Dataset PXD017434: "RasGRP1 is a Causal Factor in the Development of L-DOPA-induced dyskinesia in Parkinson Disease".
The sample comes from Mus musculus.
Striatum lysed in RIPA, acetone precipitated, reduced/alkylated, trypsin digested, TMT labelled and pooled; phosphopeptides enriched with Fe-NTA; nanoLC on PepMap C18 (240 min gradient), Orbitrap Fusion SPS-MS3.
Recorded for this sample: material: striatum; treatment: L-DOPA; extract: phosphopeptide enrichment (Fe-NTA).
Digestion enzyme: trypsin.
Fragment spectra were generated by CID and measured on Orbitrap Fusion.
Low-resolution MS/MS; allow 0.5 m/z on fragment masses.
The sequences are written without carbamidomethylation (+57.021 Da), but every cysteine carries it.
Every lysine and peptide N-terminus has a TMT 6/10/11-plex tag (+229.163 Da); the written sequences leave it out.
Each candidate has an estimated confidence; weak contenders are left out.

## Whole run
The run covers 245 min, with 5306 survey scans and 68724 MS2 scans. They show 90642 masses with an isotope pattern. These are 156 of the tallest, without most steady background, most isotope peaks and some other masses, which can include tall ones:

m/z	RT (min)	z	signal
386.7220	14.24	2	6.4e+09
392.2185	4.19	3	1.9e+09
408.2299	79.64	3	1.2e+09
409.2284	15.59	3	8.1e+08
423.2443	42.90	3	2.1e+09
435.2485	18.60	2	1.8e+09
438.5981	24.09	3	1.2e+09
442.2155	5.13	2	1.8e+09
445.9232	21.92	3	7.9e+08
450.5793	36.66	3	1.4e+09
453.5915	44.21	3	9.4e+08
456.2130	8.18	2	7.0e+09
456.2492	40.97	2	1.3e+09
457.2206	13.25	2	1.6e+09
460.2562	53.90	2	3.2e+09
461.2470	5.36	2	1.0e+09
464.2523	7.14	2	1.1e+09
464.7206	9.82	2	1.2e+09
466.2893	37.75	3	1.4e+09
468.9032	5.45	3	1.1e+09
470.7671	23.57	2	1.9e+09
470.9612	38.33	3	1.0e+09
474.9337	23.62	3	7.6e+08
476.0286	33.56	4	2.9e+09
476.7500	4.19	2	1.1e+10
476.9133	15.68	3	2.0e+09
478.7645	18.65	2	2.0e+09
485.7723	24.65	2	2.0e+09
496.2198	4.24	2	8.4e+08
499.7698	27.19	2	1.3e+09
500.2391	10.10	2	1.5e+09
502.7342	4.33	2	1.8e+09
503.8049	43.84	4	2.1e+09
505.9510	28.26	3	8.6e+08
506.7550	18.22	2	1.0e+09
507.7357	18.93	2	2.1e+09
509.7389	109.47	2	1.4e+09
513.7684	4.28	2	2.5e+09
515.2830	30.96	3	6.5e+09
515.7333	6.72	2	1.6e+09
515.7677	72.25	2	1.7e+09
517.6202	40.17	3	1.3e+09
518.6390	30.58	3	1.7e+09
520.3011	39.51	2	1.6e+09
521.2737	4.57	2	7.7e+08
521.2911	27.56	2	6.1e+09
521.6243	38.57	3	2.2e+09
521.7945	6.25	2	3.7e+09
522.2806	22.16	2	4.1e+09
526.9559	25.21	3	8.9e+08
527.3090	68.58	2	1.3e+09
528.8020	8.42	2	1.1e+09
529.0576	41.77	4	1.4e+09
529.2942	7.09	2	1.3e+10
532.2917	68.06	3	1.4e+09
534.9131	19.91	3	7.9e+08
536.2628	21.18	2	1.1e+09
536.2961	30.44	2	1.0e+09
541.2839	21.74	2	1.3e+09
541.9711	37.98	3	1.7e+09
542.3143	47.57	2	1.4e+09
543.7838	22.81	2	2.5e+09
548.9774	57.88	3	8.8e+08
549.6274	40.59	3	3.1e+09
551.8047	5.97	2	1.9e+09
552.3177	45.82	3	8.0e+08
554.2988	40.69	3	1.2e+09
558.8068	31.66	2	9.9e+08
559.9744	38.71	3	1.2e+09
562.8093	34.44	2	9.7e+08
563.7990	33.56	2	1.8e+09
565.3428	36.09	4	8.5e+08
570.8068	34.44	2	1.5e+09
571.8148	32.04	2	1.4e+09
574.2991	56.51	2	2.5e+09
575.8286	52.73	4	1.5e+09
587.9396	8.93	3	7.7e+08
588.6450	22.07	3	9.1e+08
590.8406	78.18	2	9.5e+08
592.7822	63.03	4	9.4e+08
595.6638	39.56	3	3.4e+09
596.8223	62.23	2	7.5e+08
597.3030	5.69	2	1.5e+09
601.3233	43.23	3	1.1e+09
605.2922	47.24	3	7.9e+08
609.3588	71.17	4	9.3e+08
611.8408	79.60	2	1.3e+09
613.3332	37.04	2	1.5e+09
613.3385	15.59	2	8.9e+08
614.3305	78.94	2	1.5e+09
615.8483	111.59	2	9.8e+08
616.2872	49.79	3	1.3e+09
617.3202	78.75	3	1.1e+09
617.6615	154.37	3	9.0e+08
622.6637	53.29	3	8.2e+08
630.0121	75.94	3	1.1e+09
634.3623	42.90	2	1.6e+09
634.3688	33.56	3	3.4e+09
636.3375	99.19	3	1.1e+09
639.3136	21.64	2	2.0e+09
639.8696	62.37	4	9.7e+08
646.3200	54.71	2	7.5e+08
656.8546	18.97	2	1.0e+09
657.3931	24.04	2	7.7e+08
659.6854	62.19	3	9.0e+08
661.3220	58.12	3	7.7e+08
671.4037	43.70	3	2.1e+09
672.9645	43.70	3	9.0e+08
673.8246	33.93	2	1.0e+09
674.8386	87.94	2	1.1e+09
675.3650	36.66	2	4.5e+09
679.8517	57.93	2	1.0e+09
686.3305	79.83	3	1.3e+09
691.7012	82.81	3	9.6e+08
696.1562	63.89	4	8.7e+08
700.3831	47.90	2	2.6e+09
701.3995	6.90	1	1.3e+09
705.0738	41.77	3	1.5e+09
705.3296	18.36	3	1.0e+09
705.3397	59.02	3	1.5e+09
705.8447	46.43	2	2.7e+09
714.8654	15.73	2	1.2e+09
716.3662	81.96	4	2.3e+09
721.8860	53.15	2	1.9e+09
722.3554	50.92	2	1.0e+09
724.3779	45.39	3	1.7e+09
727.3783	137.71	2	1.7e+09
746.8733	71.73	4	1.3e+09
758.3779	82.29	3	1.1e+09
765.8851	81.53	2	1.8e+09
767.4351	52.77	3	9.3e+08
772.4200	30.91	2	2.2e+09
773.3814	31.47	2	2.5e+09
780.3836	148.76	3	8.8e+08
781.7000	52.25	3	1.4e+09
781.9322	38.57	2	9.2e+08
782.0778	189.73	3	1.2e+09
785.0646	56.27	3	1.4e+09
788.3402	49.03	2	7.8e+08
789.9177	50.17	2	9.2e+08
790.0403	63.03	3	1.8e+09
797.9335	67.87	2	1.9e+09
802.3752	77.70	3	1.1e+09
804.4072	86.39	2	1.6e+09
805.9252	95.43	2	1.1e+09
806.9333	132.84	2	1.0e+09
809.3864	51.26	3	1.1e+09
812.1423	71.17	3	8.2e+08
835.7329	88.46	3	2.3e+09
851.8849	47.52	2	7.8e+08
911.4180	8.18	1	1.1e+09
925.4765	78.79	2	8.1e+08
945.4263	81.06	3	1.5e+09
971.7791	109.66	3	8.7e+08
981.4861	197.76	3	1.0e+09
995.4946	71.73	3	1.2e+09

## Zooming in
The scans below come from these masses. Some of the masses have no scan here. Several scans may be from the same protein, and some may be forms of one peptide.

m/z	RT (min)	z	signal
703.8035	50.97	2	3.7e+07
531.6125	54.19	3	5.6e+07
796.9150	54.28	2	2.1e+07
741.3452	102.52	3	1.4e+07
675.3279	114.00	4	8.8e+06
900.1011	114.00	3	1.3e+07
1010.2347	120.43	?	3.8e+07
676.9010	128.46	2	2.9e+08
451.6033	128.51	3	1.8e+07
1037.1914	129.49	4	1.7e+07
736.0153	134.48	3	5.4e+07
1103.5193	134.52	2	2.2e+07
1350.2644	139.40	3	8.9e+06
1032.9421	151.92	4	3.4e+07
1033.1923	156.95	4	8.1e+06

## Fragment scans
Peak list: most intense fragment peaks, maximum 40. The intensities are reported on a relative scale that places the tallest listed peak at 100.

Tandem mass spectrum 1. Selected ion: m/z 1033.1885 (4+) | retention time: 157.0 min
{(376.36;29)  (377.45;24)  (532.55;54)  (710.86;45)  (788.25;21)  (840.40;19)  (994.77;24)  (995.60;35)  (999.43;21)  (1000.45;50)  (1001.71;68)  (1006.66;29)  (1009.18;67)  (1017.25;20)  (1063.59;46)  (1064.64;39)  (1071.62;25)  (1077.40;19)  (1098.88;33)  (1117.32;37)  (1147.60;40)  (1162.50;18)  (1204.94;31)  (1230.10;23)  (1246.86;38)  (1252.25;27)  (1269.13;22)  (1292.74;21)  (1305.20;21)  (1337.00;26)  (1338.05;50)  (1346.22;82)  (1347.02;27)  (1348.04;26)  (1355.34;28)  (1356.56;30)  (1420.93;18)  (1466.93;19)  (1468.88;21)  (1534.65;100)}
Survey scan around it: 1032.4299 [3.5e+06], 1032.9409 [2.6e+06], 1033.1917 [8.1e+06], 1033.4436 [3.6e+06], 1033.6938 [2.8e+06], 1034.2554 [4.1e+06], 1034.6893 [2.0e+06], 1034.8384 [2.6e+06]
Candidates, best first:
#1 GPSSQEDESGGLEDS(ph)PDRGACST(ph)PEMPQFESVK at M+1 10%
#2 GPSS(ph)QEDESGGLEDS(ph)PDRGACSTPEMPQFESVK at M+1 5%
#3 GPS(ph)SQEDESGGLEDS(ph)PDRGACSTPEMPQFESVK at M+1 5%
#4 GPS(ph)S(ph)Q(deam)EDESGGLEDSPDRGACSTPEMPQFESVK 5%
Fragment ions for the first candidate:
- y1, 376.36
- y7, 1063.59
- y7(2+), 532.55
- y10, 1420.93
- y10(2+), 710.86
- b18(2+), 1077.40
- b23(2+), 1355.34
- y20-H2O(2+), 1305.20
- b12-NH3, 1356.56
- b23-H2O(2+), 1346.22
- y7 13C, 1064.64

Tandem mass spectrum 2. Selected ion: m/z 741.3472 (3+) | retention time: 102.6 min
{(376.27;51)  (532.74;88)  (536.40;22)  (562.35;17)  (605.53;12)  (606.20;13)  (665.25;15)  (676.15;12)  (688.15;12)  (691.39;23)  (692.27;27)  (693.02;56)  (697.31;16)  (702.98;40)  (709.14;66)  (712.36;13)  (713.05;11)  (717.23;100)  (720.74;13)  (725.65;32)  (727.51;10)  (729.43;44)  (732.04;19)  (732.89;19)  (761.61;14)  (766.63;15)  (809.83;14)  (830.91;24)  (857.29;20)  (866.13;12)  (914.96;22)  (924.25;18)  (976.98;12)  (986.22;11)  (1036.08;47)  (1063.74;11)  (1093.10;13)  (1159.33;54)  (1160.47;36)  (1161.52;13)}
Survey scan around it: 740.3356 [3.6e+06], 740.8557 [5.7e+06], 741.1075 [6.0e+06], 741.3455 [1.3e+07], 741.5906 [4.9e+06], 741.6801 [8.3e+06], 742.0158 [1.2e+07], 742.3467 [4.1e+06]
Candidates, best first:
#1 GACST(ph)PEM(ox)PQFESVK 60%
#2 GACS(ph)TPEM(ox)PQFESVK 25%
The doubt is over which residue is modified.
Fragment ions for the first candidate:
- y1, 376.27
- y3, 562.35
- y4, 691.39
- y7, 1063.74
- y7(2+), 532.74
- y8(2+), 606.20
- y11(2+), 809.83
- b8, 1159.33
- b10(2+), 693.02
- b11(2+), 766.63
- b12(2+), 830.91
- b11-H3PO4(2+), 717.23
- b14-H2O(2+), 914.96
- precursor-H3PO4(3+), 709.14
- b8 13C, 1160.47

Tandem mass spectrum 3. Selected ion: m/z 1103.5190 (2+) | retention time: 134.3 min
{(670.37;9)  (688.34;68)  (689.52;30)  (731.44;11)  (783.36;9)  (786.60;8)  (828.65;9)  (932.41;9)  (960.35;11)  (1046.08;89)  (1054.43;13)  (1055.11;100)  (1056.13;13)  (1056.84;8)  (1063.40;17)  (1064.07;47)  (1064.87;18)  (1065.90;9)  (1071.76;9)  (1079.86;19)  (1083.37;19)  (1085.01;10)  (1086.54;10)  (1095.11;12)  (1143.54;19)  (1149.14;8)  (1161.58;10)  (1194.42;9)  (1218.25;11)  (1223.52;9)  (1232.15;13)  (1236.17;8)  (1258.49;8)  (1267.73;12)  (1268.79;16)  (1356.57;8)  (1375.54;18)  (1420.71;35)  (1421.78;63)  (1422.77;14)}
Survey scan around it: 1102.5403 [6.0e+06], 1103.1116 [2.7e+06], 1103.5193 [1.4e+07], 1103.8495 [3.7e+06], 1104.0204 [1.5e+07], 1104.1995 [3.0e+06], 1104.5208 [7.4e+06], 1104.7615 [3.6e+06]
Candidates, best first:
#1 GACST(ph)PEMPQFESVK 30%
#2 GACSTPEMPQFES(ph)VK 30%
#3 GACS(ph)TPEMPQFESVK 25%
The doubt is over which residue is modified.
Fragment ions for the first candidate:
- y7, 1063.40
- y8, 1194.42
- y10, 1420.71
- b5, 786.60
- b8, 1143.54
- b5-H3PO4, 688.34
- b5-H3PO4 13C, 689.52

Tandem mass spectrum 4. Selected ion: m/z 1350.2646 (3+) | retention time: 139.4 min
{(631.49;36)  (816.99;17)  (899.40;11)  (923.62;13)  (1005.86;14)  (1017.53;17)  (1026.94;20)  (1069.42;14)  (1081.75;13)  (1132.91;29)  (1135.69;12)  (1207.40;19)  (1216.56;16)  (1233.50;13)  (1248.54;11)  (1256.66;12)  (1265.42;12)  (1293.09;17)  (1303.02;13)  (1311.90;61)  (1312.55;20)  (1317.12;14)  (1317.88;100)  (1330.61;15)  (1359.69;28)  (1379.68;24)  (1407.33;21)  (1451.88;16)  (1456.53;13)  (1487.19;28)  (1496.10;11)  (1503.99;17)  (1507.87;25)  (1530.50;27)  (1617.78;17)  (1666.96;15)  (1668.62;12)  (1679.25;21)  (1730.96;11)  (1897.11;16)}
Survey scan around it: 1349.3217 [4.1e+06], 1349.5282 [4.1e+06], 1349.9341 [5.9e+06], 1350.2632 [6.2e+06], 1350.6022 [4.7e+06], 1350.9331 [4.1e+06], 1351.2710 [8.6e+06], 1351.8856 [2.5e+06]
Candidates, best first:
#1 GPSSQEDESGGLEDS(ph)PDRGACSTPEMPQFESVK 40%
#2 GPSSQEDESGGLEDSPDRGACSTPEMPQFES(ph)VK 15%
The doubt is over which residue is modified.
Fragment ions for the first candidate:
- y15, 1897.11
- y16(2+), 1026.94
- y19(2+), 1216.56
- y25(2+), 1496.10
- b14 or y27(2+), 1617.78
- precursor-H3PO4(3+), 1317.88

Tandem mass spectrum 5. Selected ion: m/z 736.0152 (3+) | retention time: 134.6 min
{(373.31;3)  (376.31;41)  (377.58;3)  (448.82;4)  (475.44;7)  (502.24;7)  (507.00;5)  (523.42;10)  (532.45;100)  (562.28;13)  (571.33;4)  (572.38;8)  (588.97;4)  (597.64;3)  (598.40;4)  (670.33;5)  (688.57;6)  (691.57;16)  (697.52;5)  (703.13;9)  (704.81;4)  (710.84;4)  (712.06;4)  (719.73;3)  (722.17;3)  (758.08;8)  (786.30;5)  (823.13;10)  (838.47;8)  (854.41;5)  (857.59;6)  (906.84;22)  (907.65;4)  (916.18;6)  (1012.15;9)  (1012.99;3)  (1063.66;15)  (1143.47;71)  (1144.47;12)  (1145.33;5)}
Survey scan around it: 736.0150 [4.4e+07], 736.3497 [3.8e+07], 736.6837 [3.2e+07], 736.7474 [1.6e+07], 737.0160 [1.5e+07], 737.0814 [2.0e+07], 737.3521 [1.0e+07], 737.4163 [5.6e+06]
Candidates, best first:
#1 GACST(ph)PEMPQFESVK 60%
#2 GACS(ph)TPEMPQFESVK 35%
The doubt is over which residue is modified.
Fragment ions for the first candidate:
- y1, 376.31
- y2, 475.44
- y3, 562.28
- y4, 691.57
- y5, 838.47
- y7, 1063.66
- y7(2+), 532.45
- y10(2+), 710.84
- b5, 786.30
- b8, 1143.47
- b8(2+), 572.38
- b12(2+), 823.13
- y8-H2O(2+), 588.97
- b14-H2O(2+), 906.84
- b8-H3PO4(2+) or y7-H2O(2+), 523.42
- b8 13C, 1144.47

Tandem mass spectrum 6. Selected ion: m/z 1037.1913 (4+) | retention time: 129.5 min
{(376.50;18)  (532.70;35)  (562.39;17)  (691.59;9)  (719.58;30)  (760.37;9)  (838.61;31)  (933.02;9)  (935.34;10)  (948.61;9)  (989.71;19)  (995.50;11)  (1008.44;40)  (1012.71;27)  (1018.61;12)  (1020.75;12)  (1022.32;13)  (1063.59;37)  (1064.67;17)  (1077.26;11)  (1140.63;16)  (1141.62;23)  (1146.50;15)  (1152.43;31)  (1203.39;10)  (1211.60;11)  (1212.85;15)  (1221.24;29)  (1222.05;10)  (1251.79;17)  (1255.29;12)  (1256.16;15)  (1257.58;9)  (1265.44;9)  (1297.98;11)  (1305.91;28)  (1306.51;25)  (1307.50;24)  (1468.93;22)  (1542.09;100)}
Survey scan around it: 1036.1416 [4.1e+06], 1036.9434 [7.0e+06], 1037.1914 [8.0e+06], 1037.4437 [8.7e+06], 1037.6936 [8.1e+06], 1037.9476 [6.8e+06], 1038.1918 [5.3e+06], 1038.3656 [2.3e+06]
Candidates, best first:
#1 GPSSQEDESGGLEDS(ph)PDRGACST(ph)PEM(ox)PQFESVK at M+1 35%
#2 GPSSQEDESGGLEDS(ph)PDRGACS(ph)TPEM(ox)PQFESVK at M+1 10%
#3 GPS(ph)SQEDESGGLEDS(ph)PDRGACSTPEM(ox)PQFESVK at M+1 5%
#4 GPSS(ph)QEDESGGLEDS(ph)PDRGACSTPEM(ox)PQFESVK at M+1 5%
The doubt is over which residue is modified.
Fragment ions for the first candidate:
- y3, 562.39
- y5, 838.61
- y7, 1063.59
- y7(2+), 532.70
- b9, 1146.50
- b18(2+), 1077.26
- b21(2+), 1221.24
- y11-H3PO4(2+), 760.37
- b23-H3PO4(2+), 1305.91
- precursor-H3PO4(4+), 1012.71
- y7 13C, 1064.67

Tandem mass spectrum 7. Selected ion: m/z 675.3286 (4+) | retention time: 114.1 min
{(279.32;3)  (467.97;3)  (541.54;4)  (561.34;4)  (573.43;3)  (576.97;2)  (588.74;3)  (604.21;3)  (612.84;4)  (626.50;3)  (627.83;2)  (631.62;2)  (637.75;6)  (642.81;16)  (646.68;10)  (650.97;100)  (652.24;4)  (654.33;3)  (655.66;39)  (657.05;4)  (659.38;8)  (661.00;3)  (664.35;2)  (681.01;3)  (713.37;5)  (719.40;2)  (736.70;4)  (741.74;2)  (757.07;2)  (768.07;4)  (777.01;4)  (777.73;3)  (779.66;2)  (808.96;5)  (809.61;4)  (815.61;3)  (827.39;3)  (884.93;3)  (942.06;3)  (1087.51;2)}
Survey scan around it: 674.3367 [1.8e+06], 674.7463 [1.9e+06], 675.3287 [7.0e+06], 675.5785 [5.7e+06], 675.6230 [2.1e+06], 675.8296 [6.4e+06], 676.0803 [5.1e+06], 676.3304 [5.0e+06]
Candidates, best first:
#1 S(ph)FDEKEFASGQTFEERPR 90%
Fragment ions:
- b3, 659.38
- b5(2+), 573.43
- b3-H3PO4, 561.34
- b6-H3PO4(2+), 588.74
- precursor-H3PO4(4+), 650.97

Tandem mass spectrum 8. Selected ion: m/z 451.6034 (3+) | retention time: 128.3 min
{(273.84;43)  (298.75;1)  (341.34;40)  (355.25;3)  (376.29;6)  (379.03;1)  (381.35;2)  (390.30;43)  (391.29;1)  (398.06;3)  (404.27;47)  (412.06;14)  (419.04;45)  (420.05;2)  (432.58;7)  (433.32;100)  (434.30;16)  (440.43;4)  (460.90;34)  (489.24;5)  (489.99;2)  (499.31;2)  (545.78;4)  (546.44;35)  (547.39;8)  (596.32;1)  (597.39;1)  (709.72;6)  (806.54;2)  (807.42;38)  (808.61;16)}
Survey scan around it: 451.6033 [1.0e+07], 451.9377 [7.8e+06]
Candidates, best first:
#1 SLS(ph)PIIGK 50%
#2 S(ph)LSPIIGK 45%
The doubt is over which residue is modified.
Fragment ions for the first candidate:
- y1, 376.29
- y2, 433.32
- y3, 546.44
- y3(2+), 273.84
- b5, 807.42
- b5(2+), 404.27
- b6(2+), 460.90
- b7(2+), 489.24
- b3-H3PO4, 499.31
- b4-H3PO4, 596.32
- b5-H3PO4(2+), 355.25
- b6-H3PO4(2+), 412.06
- b7-H3PO4(2+), 440.43
- precursor-H3PO4(3+), 419.04
- y2 13C, 434.30
- y3 13C, 547.39
- b5 13C, 808.61

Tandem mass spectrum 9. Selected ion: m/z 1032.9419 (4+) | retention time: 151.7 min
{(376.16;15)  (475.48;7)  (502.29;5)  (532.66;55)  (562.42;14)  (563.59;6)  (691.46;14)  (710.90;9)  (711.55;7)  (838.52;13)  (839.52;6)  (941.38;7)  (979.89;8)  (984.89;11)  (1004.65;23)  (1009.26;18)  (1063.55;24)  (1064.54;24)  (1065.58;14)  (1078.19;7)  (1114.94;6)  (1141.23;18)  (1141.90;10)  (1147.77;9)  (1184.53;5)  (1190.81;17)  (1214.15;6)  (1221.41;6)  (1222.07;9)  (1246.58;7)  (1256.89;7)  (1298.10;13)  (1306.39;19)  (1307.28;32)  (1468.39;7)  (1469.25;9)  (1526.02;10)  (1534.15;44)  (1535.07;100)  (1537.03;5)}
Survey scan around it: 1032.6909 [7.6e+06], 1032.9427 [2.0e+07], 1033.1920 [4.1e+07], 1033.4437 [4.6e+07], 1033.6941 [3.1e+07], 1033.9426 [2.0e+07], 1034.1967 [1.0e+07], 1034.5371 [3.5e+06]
Candidates, best first:
#1 GPSSQEDESGGLEDS(ph)PDRGACST(ph)PEMPQFESVK 20%
#2 GPS(ph)SQEDESGGLEDSPDRGACST(ph)PEMPQFESVK 10%
#3 GPSS(ph)QEDESGGLEDSPDRGACST(ph)PEMPQFESVK 10%
#4 GPSSQEDESGGLEDS(ph)PDRGACS(ph)TPEMPQFESVK 5%
The doubt is over which residue is modified.
Fragment ions for the first candidate:
- y1, 376.16
- y2, 475.48
- y3, 562.42
- y4, 691.46
- y5, 838.52
- y7, 1063.55
- y7(2+), 532.66
- y10(2+), 710.90
- y19(2+), 1256.89
- b16(2+), 941.38
- b20(2+), 1141.23
- b25(2+), 1468.39
- b23-H3PO4(2+), 1306.39
- y3 13C, 563.59
- y5 13C, 839.52

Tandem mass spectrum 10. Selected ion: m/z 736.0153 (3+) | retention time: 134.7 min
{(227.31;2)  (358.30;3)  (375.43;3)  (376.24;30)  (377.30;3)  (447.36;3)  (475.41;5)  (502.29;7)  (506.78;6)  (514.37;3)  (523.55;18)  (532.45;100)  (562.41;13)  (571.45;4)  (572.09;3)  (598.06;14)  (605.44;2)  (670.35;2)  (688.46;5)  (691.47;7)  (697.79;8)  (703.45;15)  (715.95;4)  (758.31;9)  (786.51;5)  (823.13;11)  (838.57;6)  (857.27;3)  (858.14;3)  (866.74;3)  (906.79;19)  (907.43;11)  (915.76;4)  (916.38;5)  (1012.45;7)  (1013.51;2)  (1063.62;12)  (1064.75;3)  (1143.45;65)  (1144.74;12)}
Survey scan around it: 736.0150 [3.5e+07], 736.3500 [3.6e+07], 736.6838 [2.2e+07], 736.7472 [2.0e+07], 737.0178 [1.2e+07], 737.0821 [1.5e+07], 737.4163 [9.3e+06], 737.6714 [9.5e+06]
Candidates, best first:
#1 GACST(ph)PEMPQFESVK 85%
#2 GACS(ph)TPEMPQFESVK 10%
The doubt is over which residue is modified.
Fragment ions for the first candidate:
- y1, 376.24
- y2, 475.41
- y3, 562.41
- y4, 691.47
- y5, 838.57
- y7, 1063.62
- y7(2+), 532.45
- y8(2+), 598.06
- b4, 605.44
- b7, 1012.45
- b7(2+), 506.78
- b8, 1143.45
- b12(2+), 823.13
- b5-H3PO4, 688.46
- b14-H2O(2+), 906.79
- b8-H3PO4(2+) or y7-H2O(2+), 523.55
- b11(2+) or a5, 758.31
- precursor-H3PO4(3+), 703.45
- y1 13C, 377.30
- b7 13C, 1013.51
- y7 13C, 1064.75

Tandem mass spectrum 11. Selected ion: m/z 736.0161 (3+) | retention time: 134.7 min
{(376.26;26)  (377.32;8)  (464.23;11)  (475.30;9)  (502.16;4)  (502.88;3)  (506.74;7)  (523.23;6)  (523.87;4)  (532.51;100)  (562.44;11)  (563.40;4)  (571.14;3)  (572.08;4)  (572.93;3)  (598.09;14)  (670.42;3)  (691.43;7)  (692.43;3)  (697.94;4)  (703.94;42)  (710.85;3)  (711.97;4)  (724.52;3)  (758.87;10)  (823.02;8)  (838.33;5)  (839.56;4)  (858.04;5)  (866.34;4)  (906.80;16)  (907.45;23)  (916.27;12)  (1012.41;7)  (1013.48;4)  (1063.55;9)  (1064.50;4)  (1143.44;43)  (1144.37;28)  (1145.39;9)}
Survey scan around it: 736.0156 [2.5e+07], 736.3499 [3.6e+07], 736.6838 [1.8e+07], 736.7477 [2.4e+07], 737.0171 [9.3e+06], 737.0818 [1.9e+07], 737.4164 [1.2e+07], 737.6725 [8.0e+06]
Same precursor as scan 10 and at about the same time. Shared peaks include scan 10's y1, y2, y3, y4, y5, y7, y7(2+) and y8(2+).
Candidates, best first:
#1 GACST(ph)PEMPQFESVK 70%
#2 GACS(ph)TPEMPQFESVK 25%
The doubt is over which residue is modified.
Fragment ions for the first candidate:
- y1, 376.26
- y2, 475.30
- y3, 562.44
- y4, 691.43
- y5, 838.33
- y7, 1063.55
- y7(2+), 532.51
- y8(2+), 598.09
- y10(2+), 710.85
- b7, 1012.41
- b7(2+), 506.74
- b8, 1143.44
- b12(2+), 823.02
- b14-H2O(2+), 906.80
- y1 13C, 377.32
- y4 13C, 692.43
- b7 13C, 1013.48
- y7 13C, 1064.50
- b8 13C, 1144.37

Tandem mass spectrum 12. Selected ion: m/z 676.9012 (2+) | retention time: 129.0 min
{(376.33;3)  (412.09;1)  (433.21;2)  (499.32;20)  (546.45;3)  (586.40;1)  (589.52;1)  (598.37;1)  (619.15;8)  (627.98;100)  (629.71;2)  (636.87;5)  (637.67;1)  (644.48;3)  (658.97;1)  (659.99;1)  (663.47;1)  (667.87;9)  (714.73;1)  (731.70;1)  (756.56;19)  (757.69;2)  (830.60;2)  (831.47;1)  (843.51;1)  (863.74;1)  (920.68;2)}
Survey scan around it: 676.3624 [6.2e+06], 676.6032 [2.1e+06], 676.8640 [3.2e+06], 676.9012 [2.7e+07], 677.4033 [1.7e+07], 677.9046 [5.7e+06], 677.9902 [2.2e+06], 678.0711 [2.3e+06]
Candidates, best first:
#1 S(ph)LSPIIGK 85%
#2 SLS(ph)PIIGK 15%
The doubt is over which residue is modified.
Fragment ions for the first candidate:
- y1, 376.33
- y2, 433.21
- y3, 546.45
- y5, 756.56
- b3-H3PO4, 499.32
- precursor-H3PO4(2+), 627.98
- precursor-H2O(2+), 667.87
- y5 13C, 757.69

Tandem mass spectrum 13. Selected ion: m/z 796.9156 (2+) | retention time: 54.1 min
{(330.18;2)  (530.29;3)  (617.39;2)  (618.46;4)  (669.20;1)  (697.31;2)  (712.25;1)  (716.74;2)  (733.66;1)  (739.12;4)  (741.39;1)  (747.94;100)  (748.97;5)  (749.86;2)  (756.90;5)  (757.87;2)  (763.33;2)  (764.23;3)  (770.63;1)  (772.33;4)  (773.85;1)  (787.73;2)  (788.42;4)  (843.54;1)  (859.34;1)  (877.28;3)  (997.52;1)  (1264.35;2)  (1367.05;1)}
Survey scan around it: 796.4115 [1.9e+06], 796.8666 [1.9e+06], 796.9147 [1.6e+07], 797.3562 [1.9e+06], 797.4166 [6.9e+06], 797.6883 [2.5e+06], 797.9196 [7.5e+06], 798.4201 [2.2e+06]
Candidates, best first:
#1 YRS(ph)PYSGPK 85%
Fragment ions:
- y3, 530.29
- y6, 877.28
- b3-H3PO4, 618.46
- precursor-H3PO4(2+), 747.94

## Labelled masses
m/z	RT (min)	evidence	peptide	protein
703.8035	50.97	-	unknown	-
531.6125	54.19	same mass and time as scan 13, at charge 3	YRS(ph)PYSGPK	Rbm39
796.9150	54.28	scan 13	YRS(ph)PYSGPK	Rbm39
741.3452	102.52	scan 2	GACST(ph)PEM(ox)PQFESVK (site uncertain)	Epb41l1
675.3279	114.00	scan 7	S(ph)FDEKEFASGQTFEERPR	Lzts1
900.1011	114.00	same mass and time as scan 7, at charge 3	S(ph)FDEKEFASGQTFEERPR	Lzts1
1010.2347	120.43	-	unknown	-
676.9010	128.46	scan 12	S(ph)LSPIIGK (site uncertain)	Epb41l1
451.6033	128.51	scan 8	SLS(ph)PIIGK (site uncertain)	Epb41l1
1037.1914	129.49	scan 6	GPSSQEDESGGLEDS(ph)PDRGACST(ph)PEM(ox)PQFESVK at M+1 (only a guess)	Epb41l1, if the peptide is right
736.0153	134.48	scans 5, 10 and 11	GACST(ph)PEMPQFESVK (site uncertain)	Epb41l1
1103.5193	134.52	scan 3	GACST(ph)PEMPQFESVK (site uncertain)	Epb41l1
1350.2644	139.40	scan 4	GPSSQEDESGGLEDS(ph)PDRGACSTPEMPQFESVK (only a guess)	Epb41l1, if the peptide is right
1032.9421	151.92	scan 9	GPSSQEDESGGLEDS(ph)PDRGACST(ph)PEMPQFESVK (only a guess)	Epb41l1, if the peptide is right
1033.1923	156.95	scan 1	GPSSQEDESGGLEDS(ph)PDRGACST(ph)PEMPQFESVK at M+1 (only a guess)	Epb41l1, if the peptide is right

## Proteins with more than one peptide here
- Scans 2, 3, 5, 8, 10, 11 and 12: 2 peptides of Band 4.1-like protein 1 (Epb41l1, Q9Z2H5). These scans cover residues 681-695 and 780-787 of its 879 residues. Scans 1, 4, 6 and 9 may belong here too.